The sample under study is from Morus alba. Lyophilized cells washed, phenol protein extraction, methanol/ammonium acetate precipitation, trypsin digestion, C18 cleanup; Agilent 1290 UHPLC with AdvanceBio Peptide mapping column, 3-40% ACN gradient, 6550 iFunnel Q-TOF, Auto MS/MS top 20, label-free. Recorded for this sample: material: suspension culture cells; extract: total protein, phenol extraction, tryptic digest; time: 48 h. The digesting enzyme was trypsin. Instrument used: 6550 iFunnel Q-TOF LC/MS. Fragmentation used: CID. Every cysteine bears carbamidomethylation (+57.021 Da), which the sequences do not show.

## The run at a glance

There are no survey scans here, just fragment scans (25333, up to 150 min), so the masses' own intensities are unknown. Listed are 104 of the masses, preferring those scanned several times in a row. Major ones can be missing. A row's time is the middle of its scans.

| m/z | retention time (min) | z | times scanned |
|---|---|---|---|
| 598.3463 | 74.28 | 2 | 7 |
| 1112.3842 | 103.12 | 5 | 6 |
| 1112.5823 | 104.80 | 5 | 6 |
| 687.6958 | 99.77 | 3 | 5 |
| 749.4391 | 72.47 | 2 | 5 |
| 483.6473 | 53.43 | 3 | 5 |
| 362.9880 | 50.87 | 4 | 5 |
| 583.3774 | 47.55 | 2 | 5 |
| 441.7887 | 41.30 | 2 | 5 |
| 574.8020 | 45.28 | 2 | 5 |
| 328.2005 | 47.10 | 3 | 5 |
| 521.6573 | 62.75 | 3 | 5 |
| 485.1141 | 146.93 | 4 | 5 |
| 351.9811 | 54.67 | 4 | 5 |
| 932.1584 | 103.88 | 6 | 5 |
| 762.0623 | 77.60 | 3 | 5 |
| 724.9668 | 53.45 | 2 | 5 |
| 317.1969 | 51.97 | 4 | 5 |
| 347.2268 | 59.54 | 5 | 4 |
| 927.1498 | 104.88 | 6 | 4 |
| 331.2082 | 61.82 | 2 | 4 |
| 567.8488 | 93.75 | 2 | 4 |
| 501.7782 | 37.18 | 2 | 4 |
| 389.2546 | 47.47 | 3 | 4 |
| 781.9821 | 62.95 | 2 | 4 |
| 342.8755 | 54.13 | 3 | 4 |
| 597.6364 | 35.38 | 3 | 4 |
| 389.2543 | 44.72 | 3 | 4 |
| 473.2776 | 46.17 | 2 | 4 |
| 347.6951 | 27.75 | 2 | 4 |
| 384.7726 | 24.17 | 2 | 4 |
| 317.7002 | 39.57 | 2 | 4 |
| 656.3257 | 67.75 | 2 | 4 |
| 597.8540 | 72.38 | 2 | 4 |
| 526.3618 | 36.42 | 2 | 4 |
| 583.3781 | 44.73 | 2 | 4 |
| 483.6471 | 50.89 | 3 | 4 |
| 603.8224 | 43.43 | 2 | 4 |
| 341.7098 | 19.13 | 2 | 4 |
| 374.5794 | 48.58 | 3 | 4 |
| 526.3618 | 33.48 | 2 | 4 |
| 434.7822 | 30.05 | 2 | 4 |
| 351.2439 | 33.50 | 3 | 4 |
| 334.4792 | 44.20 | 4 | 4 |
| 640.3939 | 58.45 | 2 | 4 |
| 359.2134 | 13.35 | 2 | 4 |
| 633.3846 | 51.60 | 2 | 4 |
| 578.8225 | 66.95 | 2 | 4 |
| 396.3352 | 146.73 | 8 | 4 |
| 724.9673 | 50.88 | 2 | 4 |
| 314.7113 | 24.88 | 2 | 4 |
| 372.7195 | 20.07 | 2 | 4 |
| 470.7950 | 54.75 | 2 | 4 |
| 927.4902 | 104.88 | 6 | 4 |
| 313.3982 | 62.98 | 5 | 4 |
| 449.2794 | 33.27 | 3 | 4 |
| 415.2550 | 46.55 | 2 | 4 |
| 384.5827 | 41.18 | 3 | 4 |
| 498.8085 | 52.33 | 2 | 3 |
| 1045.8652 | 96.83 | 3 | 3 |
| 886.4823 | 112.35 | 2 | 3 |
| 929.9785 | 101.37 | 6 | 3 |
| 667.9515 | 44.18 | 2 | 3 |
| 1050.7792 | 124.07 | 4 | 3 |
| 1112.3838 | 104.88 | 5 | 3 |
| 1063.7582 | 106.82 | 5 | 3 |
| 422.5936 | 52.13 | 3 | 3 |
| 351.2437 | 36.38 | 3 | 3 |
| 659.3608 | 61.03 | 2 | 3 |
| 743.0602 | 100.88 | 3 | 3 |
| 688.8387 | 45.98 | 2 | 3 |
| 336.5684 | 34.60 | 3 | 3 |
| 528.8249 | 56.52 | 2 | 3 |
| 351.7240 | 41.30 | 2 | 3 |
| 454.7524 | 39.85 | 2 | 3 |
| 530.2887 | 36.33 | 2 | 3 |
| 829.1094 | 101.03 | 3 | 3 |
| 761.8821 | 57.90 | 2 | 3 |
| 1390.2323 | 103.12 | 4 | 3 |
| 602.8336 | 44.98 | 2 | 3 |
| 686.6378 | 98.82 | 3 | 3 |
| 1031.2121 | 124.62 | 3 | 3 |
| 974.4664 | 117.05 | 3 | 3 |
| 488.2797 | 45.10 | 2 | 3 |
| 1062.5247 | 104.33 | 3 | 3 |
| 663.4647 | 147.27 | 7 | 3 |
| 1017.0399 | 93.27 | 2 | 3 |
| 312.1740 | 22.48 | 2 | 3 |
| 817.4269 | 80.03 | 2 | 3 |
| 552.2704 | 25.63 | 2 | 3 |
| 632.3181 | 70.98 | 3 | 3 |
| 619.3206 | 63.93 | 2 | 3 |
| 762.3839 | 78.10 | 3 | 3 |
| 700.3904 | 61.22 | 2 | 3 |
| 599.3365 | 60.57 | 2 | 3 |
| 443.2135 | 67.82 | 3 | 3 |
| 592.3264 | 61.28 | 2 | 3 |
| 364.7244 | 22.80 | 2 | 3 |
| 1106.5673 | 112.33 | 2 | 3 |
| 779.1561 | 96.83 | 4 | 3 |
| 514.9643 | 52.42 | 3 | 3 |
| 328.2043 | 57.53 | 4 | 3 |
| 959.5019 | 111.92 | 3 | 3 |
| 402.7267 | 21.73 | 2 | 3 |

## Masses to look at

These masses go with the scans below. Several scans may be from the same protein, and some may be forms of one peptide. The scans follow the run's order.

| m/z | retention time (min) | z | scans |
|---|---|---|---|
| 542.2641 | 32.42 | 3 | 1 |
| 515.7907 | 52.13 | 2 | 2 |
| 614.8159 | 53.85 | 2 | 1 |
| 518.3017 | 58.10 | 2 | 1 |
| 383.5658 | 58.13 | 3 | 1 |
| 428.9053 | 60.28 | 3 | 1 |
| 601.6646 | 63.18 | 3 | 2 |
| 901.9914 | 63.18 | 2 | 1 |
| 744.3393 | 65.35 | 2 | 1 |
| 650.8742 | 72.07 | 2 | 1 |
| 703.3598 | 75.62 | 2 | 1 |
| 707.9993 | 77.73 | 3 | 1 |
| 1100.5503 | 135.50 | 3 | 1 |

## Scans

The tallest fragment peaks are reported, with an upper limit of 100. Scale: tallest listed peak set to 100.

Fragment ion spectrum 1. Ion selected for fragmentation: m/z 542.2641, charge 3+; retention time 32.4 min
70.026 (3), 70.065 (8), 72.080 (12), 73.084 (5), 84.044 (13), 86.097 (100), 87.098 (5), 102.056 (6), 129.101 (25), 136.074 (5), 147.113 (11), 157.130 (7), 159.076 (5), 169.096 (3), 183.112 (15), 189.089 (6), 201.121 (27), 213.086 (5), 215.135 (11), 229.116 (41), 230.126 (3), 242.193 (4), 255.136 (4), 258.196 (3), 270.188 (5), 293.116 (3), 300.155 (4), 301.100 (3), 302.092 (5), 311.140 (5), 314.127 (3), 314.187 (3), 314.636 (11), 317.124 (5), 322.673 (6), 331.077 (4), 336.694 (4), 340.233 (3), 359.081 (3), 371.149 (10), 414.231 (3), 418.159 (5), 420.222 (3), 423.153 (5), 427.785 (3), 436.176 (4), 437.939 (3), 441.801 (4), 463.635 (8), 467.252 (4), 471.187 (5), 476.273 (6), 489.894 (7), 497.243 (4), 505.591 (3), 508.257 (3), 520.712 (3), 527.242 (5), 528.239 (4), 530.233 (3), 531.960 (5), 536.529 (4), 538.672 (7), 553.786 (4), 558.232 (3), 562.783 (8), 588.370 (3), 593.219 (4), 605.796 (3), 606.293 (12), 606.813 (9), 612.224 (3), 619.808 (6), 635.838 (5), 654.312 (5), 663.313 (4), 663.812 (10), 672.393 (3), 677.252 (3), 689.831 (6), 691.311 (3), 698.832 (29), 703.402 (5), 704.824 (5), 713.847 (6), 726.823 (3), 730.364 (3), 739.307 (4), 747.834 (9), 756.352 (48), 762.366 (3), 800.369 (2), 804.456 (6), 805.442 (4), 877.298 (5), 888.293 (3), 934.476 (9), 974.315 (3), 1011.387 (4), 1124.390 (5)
Labelled peaks: 84.044 is imm E-H2O, 86.097 is imm L/I, 102.056 is imm E, 129.101 is y1-H2O, 136.074 is imm Y, 147.113 is y1, 201.121 is a2, 229.116 is b2, 293.116 is internal YE, 300.155 is b3, 467.252 is y8^2, 588.370 is y5, 605.796 is y10^2, 654.312 is y11-H2O^2, 663.313 is y11^2, 689.831 is y12-H2O^2, 698.832 is y12^2, 703.402 is y6, 747.834 is y13-NH3^2, 756.352 is y13^2, 804.456 is y7
Peptide call: LDADNYETDAELKK - 99%

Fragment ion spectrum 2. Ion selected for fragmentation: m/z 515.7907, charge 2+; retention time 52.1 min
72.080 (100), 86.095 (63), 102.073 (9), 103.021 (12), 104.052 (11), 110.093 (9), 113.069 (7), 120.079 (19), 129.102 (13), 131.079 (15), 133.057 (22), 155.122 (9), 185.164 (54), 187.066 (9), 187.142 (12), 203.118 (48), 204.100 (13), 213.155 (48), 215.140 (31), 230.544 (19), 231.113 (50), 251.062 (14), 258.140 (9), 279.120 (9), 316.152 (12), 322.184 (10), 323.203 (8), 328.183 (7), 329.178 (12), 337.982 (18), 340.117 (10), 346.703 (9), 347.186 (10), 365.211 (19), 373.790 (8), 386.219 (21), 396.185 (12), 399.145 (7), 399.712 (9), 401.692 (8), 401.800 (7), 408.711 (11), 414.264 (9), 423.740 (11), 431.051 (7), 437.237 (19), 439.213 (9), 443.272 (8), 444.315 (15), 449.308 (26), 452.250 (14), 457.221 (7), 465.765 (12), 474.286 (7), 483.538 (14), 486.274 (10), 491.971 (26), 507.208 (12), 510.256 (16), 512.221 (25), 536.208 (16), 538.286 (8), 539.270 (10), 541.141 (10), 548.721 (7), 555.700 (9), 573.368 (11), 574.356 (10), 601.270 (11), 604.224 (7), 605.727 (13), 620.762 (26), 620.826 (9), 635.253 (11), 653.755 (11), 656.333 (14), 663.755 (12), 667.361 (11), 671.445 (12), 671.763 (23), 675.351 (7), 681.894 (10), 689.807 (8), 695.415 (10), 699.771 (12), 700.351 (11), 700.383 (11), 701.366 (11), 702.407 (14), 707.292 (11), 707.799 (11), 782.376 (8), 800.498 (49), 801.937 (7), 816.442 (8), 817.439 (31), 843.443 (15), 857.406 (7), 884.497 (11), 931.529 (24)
Labelled peaks: no assignments
Peptide call: not identified

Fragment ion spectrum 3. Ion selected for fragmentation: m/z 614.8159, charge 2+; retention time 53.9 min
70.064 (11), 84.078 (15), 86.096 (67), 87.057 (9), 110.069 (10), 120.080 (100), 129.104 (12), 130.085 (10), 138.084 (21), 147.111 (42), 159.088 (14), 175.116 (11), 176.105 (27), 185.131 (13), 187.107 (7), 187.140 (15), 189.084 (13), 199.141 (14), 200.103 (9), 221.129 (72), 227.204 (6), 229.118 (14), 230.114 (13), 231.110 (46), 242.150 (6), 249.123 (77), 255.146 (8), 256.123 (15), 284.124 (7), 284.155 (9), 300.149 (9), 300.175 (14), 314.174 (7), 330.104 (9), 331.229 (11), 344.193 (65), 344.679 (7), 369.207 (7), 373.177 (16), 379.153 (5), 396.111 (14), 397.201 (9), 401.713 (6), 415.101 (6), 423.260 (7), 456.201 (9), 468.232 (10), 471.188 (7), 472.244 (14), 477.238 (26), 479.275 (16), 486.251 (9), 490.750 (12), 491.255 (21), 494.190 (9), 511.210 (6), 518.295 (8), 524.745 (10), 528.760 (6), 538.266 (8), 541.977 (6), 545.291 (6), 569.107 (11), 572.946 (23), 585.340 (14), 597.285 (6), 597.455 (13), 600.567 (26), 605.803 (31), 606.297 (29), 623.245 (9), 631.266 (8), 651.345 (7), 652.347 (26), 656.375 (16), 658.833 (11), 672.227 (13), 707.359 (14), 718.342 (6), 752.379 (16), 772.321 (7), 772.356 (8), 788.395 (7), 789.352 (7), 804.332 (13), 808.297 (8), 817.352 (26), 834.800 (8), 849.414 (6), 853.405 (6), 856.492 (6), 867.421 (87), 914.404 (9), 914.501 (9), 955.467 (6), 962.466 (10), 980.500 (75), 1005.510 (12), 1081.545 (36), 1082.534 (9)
Labelled peaks: no assignments
Peptide call: no confident match

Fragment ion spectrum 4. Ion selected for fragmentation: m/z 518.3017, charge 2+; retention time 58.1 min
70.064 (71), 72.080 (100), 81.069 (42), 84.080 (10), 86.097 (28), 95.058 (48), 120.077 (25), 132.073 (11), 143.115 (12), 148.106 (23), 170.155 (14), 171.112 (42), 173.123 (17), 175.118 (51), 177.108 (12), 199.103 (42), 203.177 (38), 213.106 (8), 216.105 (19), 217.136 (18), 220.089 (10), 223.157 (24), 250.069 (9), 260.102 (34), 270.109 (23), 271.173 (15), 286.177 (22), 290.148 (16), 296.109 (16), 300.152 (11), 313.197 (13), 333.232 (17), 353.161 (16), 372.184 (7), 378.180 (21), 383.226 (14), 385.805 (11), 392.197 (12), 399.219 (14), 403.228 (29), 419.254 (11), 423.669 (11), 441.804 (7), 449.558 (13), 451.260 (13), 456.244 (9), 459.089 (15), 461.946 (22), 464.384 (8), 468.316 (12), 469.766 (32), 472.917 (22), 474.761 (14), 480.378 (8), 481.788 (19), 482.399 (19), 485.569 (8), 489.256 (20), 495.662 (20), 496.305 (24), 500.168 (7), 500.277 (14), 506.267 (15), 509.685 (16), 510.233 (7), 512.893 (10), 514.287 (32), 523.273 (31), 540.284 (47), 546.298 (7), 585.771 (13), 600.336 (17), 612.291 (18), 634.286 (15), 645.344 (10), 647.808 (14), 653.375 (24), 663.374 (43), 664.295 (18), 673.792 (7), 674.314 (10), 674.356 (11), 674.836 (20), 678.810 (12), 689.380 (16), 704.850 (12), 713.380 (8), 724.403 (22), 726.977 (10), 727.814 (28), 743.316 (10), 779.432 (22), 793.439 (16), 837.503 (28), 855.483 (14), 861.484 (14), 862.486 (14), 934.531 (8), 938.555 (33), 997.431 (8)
Labelled peaks: 70.064 is imm P, 86.097 is imm L/I, 171.112 is a2, 175.118 is y1, 286.177 is internal TLA, 290.148 is y2, 383.226 is b4, 403.228 is y3, 419.254 is y7^2, 468.316 is a5, 469.766 is y8^2, 496.305 is b5, 523.273 is y4-NH3, 540.284 is y4, 653.375 is y5, 724.403 is y6, 837.503 is y7, 861.484 is b8, 862.486 is b8 isotope, 938.555 is y8
Peptide call: PTLAIHLDR - 99%

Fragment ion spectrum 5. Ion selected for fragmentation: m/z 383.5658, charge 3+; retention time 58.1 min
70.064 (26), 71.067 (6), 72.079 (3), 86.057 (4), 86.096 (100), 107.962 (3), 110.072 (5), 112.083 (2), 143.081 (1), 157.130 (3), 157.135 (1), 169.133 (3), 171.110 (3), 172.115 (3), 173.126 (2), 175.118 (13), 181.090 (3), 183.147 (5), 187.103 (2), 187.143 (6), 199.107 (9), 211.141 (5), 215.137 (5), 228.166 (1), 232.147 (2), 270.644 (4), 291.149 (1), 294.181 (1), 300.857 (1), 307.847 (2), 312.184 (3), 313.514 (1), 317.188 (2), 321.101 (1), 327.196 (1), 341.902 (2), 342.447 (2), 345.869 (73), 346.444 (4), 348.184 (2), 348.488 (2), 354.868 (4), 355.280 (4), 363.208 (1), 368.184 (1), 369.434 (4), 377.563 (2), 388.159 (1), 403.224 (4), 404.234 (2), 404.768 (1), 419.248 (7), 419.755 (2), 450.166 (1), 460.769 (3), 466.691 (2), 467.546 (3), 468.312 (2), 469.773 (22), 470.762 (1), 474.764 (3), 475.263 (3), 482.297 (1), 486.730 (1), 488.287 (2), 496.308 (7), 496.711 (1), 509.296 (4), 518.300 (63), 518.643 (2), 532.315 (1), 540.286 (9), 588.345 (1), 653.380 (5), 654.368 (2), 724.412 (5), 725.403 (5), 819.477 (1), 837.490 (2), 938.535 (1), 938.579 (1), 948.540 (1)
Against scan 4, the neutral mass is about 113.09 Da heavier. Recurring here: scan 4's y3, y4, y5, y6, y7, y7^2, y8 and y8^2. Moved by the same mass: scan 4's b4 to 496.308 (b5 here).
Labelled peaks: 70.064 is imm P, 71.067 is imm P isotope, 86.096 is imm L/I, 110.072 is imm H, 175.118 is y1, 183.147 is a2, 187.143 is internal TL-CO, 199.107 is internal PT, 211.141 is b2, 215.137 is internal TL, 270.644 is y4^2, 294.181 is b3-H2O, 313.514 is y8^3, 327.196 is y5^2, 345.869 is y9^3, 377.563 is parent-H2O^3, 403.224 is y3, 419.248 is y7^2, 460.769 is y8-H2O^2, 468.312 is a5, 469.773 is y8^2, 496.308 is b5, 509.296 is y9-H2O^2, 518.300 is y9^2, 540.286 is y4, 653.380 is y5, 724.412 is y6, 819.477 is y7-H2O, 837.490 is y7, 938.535 is y8
Peptide call: IPTLAIHLDR - 99%

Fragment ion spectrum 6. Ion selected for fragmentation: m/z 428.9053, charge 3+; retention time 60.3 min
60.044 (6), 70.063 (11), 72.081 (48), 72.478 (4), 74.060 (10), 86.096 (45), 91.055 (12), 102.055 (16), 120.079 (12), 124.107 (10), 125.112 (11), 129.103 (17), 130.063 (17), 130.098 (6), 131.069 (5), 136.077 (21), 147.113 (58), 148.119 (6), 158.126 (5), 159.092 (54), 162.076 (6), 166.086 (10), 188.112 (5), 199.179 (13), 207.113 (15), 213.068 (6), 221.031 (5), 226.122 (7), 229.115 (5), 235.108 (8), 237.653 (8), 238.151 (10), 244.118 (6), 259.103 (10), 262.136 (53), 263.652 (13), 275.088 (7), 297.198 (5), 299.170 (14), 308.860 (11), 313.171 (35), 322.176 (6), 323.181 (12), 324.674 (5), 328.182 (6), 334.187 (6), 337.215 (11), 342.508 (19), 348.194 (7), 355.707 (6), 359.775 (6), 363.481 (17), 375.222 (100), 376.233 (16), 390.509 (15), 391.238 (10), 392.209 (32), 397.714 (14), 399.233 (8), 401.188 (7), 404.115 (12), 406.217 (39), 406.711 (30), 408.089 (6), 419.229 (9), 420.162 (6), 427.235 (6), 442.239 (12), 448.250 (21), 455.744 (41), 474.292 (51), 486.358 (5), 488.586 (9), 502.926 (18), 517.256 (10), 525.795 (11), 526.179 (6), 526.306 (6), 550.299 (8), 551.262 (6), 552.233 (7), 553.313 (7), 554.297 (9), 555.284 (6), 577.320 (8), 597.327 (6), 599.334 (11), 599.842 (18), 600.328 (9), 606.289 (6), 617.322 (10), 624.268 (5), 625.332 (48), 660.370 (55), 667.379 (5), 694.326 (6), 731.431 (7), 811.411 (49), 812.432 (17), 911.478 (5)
Labelled peaks: no assignments
Peptide call: no peptide assigned

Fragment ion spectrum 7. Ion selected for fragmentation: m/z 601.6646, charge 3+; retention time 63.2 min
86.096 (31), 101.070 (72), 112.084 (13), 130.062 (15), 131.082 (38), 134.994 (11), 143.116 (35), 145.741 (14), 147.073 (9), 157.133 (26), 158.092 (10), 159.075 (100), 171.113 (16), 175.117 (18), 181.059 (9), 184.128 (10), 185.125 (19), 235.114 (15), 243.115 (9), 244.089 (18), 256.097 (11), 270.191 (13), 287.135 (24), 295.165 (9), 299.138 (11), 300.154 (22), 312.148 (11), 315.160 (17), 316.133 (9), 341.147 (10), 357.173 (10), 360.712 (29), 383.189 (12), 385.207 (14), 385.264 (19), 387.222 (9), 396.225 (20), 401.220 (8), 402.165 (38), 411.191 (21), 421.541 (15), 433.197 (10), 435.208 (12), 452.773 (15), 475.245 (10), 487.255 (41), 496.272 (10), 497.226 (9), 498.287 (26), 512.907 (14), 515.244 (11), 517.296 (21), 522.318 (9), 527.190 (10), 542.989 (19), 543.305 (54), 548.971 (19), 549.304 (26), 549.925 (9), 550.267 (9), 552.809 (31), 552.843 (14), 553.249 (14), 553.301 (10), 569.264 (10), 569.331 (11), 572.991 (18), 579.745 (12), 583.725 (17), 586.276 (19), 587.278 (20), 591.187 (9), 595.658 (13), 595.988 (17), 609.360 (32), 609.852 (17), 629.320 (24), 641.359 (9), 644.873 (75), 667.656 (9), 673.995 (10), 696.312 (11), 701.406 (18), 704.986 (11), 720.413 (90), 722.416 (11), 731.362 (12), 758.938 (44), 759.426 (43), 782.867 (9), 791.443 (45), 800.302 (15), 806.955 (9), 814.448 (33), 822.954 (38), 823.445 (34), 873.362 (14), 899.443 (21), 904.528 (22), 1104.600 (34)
Labelled peaks: 86.096 is imm L/I, 101.070 is imm Q, 131.082 is a2, 158.092 is y1-NH3, 159.075 is b2, 175.117 is y1, 270.191 is y2-H2O, 287.135 is b3, 300.154 is internal DIA, 357.173 is internal QDI, 360.712 is y6^2, 385.207 is internal ALAE, 387.222 is y7-H2O^2, 396.225 is y7^2, 402.165 is b4, 452.773 is y8^2, 497.226 is b5-H2O, 515.244 is b5, 517.296 is y9^2, 522.318 is y4, 548.971 is y15^3, 549.304 is y15^3 isotope, 552.809 is y10^2, 569.264 is b6-NH3, 586.276 is b6, 595.658 is parent-H2O^3, 595.988 is parent-NH3^3, 609.360 is y11^2, 644.873 is y12^2, 701.406 is y13^2, 720.413 is y6, 758.938 is y14^2, 791.443 is y7, 814.448 is y15-NH3^2, 822.954 is y15^2, 899.443 is b9, 904.528 is y8, 1104.600 is y10
Peptide call: SAQDIALAELAPTHPIR - 99%

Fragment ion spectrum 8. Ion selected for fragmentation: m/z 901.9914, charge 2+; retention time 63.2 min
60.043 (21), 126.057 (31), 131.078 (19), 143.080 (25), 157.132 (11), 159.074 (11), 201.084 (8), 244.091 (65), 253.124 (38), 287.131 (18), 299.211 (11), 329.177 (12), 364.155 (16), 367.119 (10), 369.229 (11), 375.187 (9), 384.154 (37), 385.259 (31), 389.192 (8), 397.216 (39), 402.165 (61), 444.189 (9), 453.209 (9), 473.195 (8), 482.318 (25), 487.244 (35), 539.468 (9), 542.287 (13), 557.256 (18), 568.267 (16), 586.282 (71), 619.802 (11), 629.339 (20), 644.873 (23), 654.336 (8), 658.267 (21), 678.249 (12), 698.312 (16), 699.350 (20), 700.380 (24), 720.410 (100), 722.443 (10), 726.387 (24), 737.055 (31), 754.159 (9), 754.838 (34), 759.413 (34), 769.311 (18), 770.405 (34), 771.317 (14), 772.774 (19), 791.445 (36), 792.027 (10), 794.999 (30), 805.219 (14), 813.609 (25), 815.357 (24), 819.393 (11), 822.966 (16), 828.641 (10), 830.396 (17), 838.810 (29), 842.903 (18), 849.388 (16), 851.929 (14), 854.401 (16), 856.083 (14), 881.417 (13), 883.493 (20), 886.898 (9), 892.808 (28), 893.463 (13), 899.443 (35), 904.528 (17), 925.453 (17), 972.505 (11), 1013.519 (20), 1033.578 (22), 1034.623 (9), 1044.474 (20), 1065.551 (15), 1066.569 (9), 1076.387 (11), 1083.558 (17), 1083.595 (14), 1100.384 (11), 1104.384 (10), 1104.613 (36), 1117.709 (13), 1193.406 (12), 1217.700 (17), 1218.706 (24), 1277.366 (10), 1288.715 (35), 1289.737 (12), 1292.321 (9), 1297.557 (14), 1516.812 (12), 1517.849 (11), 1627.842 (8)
Same neutral mass as scan 7, in a different charge state and at about the same time. The peaks in common include scan 7's b6, b9, y6, y7, y8, y10, y12^2 and y15^2.
Labelled peaks: 60.043 is a1, 159.074 is b2, 287.131 is b3, 384.154 is b4-H2O, 385.259 is y3, 402.165 is b4, 568.267 is b6-H2O, 586.282 is b6, 644.873 is y12^2, 720.410 is y6, 770.405 is b8, 791.445 is y7, 822.966 is y15^2, 893.463 is parent-NH3^2, 899.443 is b9, 904.528 is y8, 1033.578 is y9, 1065.551 is b11-H2O, 1083.558 is b11, 1104.613 is y10, 1217.700 is y11, 1218.706 is y11 isotope, 1288.715 is y12
Peptide call: SAQDIALAELAPTHPIR - 99%

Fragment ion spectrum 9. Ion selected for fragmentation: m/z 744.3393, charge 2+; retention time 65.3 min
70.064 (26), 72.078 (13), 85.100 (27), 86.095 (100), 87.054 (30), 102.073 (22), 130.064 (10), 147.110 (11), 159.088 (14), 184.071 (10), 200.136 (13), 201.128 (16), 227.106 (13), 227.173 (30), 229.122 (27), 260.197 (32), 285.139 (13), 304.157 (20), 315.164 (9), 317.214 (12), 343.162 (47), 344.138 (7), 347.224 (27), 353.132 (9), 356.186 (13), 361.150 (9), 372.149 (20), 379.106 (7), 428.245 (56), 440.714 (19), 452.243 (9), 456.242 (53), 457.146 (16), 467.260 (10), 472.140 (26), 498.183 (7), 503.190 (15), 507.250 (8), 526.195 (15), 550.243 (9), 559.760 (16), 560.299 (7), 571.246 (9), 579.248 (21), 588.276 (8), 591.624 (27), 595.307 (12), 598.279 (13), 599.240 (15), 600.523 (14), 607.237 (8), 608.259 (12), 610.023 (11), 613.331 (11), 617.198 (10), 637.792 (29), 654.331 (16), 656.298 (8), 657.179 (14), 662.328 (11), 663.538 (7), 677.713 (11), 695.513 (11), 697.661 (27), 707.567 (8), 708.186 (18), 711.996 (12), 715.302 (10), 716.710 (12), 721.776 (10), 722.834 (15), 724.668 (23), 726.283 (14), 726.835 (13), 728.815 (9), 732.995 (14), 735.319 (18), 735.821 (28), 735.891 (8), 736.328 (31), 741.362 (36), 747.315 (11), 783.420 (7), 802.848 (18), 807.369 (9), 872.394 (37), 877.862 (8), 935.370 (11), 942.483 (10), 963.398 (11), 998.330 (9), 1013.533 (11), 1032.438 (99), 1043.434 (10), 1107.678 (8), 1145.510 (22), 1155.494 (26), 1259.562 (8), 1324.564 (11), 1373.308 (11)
Labelled peaks: 86.095 is imm L/I, 87.054 is imm N, 147.110 is y1, 229.122 is b2, 260.197 is y2, 315.164 is a3, 343.162 is b3, 347.224 is y3, 456.242 is b4, 503.190 is internal DNLC, 507.250 is y4, 599.240 is b5-NH3, 654.331 is y5, 735.319 is parent-H2O^2, 735.821 is parent-NH3^2, 736.328 is parent-NH3^2 isotope, 741.362 is y6, 747.315 is b6, 872.394 is y7, 963.398 is b8-H2O, 1032.438 is y8, 1145.510 is y9, 1259.562 is y10
Peptide call: LDNLCMSFCSLK - 99%

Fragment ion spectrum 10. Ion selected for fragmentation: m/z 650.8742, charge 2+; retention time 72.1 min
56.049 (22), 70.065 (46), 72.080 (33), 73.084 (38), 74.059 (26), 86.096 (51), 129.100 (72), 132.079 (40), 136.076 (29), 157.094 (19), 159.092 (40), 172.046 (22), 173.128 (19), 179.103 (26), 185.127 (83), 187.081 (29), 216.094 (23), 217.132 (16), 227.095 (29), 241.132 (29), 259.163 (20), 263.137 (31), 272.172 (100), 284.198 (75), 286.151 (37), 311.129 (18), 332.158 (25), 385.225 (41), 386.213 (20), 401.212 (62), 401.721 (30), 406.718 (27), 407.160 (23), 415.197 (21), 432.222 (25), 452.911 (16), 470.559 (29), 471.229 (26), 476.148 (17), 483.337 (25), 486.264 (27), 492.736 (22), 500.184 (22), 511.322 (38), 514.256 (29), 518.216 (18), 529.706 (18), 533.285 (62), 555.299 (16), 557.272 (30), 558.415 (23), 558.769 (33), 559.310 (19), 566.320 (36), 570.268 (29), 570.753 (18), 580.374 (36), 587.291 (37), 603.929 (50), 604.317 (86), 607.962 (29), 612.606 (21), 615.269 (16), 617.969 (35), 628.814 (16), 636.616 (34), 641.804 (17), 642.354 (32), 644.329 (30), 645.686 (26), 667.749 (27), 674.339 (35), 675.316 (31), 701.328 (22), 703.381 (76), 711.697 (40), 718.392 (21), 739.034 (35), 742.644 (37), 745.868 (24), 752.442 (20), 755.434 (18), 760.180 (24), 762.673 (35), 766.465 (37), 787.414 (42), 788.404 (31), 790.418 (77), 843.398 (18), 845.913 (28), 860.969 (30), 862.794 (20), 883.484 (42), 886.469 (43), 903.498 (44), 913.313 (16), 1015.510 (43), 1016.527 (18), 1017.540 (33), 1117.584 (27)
Labelled peaks: 70.065 is imm P, 72.080 is imm V, 86.096 is imm L/I, 185.127 is b2, 272.172 is y2, 284.198 is b3, 386.213 is y3, 432.222 is internal VAFN, 511.322 is b5, 533.285 is y4, 587.291 is y5-NH3, 604.317 is y5, 642.354 is parent-NH3^2, 703.381 is y6, 790.418 is y7, 886.469 is y8-NH3, 903.498 is y8, 1017.540 is y9
Peptide call: ALVNLSVAFNPR - 99%

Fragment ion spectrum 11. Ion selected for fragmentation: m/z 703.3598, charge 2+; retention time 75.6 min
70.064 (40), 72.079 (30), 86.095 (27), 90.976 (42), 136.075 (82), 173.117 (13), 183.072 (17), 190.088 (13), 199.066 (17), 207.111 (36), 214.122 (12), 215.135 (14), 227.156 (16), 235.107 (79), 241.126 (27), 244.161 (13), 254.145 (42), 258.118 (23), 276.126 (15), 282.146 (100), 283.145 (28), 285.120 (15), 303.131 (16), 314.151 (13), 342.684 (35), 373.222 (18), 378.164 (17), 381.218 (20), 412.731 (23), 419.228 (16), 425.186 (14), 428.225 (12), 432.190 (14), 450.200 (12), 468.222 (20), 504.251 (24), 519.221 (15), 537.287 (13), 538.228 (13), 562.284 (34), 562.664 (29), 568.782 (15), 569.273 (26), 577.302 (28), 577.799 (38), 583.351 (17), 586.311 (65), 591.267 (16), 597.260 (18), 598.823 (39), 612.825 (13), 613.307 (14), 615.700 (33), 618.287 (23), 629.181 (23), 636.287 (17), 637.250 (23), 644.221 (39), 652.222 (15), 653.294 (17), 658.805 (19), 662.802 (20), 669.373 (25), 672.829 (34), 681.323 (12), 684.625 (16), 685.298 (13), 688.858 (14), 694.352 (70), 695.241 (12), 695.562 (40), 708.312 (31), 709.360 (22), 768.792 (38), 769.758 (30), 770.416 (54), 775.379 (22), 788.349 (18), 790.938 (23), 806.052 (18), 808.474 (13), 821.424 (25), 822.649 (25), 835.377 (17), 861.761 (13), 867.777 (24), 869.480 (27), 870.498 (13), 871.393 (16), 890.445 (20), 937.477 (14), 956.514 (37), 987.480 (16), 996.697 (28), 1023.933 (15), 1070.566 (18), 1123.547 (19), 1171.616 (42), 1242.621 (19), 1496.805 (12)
Labelled peaks: 72.079 is imm V, 86.095 is imm L/I, 136.075 is imm Y, 207.111 is a2, 235.107 is b2, 285.120 is internal TNS-H2O, 303.131 is internal TNS, 432.190 is b4-H2O, 450.200 is b4, 519.221 is b5-H2O, 577.302 is y10-H2O^2, 577.799 is y10-NH3^2, 586.311 is y10^2, 612.825 is y11-H2O^2, 613.307 is y11-NH3^2, 618.287 is b6-H2O, 636.287 is b6, 669.373 is y5, 694.352 is parent-H2O^2, 770.416 is y6, 869.480 is y7, 956.514 is y8, 1070.566 is y9, 1171.616 is y10
Peptide call: YATNSVTSFLFR - 99%

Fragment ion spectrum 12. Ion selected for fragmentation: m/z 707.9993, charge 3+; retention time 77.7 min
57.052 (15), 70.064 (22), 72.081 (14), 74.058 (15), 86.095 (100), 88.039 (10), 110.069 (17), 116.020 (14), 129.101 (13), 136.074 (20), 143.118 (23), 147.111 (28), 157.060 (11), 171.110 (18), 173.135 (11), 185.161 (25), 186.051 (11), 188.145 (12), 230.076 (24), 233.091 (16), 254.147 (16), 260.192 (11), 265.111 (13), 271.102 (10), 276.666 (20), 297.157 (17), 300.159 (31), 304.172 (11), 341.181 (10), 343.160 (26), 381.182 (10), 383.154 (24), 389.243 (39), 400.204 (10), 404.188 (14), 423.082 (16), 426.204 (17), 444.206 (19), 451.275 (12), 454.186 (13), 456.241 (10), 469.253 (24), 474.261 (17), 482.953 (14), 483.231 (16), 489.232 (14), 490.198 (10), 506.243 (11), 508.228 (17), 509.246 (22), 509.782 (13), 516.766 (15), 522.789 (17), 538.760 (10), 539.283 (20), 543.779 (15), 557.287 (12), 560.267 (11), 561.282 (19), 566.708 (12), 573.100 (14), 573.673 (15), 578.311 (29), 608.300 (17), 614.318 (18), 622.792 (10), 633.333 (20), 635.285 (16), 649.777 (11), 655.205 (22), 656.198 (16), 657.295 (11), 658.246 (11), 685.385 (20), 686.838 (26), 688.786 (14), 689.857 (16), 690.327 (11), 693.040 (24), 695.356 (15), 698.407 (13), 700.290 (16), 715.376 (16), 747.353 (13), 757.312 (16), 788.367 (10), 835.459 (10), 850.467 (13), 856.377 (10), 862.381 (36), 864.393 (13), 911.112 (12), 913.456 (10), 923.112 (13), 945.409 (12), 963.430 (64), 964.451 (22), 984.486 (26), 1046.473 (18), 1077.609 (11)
Labelled peaks: 86.095 is imm L/I, 88.039 is a1, 129.101 is y1-H2O, 147.111 is y1, 230.076 is b2, 260.192 is y2, 343.160 is b3, 389.243 is y3, 426.204 is b4-H2O, 444.206 is b4, 538.760 is y10^2, 539.283 is b5-H2O, 557.287 is b5, 561.282 is y5, 614.318 is y6-H2O, 747.353 is y7, 862.381 is y8, 913.456 is b8-H2O, 945.409 is y9-H2O, 963.430 is y9, 1046.473 is b9
Peptide call: DNLTLWTSDITDDAGDEIK - 99%

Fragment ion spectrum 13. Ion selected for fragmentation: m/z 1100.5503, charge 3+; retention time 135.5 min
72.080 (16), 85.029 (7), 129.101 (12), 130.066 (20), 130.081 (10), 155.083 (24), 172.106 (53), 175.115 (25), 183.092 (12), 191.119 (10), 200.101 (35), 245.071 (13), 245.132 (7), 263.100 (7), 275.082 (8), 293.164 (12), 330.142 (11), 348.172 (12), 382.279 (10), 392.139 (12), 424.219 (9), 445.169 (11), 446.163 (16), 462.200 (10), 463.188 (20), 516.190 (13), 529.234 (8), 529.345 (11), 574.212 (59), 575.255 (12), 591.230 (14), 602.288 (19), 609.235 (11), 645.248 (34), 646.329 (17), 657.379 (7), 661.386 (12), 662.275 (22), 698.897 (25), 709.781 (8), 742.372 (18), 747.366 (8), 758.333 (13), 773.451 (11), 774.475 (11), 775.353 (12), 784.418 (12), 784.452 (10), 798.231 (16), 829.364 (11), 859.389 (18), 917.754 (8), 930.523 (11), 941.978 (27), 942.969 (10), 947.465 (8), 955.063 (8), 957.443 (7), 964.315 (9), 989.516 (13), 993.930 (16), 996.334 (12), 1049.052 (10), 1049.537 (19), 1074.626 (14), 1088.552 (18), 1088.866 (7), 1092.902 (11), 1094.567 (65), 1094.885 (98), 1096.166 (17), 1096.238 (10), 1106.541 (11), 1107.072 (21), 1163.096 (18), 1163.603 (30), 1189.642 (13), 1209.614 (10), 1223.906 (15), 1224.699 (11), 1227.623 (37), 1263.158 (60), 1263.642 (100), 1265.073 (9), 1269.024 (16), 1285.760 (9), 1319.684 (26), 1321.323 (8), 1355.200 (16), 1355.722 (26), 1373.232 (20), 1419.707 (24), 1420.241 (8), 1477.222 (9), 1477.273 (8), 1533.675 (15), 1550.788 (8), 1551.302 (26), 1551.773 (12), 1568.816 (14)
Labelled peaks: 172.106 is a2, 175.115 is y1, 200.101 is b2, 245.132 is internal IM, 263.100 is internal FD, 330.142 is b3-NH3, 445.169 is b4-NH3, 462.200 is b4, 529.345 is y4, 574.212 is b5-NH3, 591.230 is b5, 645.248 is b6-NH3, 662.275 is b6, 747.366 is a7, 758.333 is b7-NH3, 773.451 is y6, 775.353 is b7, 784.418 is y13^2, 829.364 is b8-NH3, 941.978 is y16^2, 957.443 is b9-H2O, 989.516 is y17-H2O^2, 1049.052 is y18^2, 1074.626 is y9, 1094.567 is parent-H2O^3, 1094.885 is parent-NH3^3, 1106.541 is y19^2, 1163.096 is y20^2, 1163.603 is y20^2 isotope, 1189.642 is y10, 1227.623 is y21^2, 1263.158 is y22^2, 1319.684 is y23^2, 1355.200 is y24^2, 1419.707 is y25^2, 1477.222 is y26^2, 1550.788 is y27^2, 1551.302 is y27^2 isotope
Peptide call: QAFDEAIAELDTLGEESYKDSTLIMQLLR - 99%

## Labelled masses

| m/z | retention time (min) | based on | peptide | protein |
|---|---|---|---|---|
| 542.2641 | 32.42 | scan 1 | LDADNYETDAELKK | Acireductone dioxygenase (W9SLZ2) |
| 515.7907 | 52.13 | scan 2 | unlabelled | - |
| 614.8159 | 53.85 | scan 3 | unlabelled | - |
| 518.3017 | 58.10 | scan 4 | PTLAIHLDR | Aspartyl aminopeptidase (W9S8L4) |
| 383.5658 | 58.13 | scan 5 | IPTLAIHLDR | Aspartyl aminopeptidase (W9S8L4) |
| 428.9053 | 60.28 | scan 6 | unlabelled | - |
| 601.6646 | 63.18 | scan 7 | SAQDIALAELAPTHPIR | 14-3-3 protein 4 (W9RXJ7) |
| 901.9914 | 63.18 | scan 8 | SAQDIALAELAPTHPIR | 14-3-3 protein 4 (W9RXJ7) |
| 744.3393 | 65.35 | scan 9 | LDNLCMSFCSLK | Aspartyl aminopeptidase (W9S8L4) |
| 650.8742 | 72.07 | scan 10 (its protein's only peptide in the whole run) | ALVNLSVAFNPR | soluble epoxide hydrolase (W9S1D0) (rests on one peptide) |
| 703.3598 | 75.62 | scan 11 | YATNSVTSFLFR | Aspartyl aminopeptidase (W9S8L4) |
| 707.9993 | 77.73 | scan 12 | DNLTLWTSDITDDAGDEIK | 14-3-3 protein 4 (W9RXJ7) |
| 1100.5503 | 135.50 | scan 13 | QAFDEAIAELDTLGEESYKDSTLIMQLLR | a variant or close relative of 14-3-3 protein 4 (W9RXJ7) |

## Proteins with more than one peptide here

- Scans 4, 5, 9 and 11: 4 peptides of Aspartyl aminopeptidase (L484_002684, W9S8L4, Morus notabilis). These scans cover residues 180-189, 294-305 and 413-424 of its 507 residues.
- Scans 7, 8, 12 and 13: 3 peptides of 14-3-3 protein 4 (L484_008661, W9RXJ7, Morus notabilis) or of its close relatives.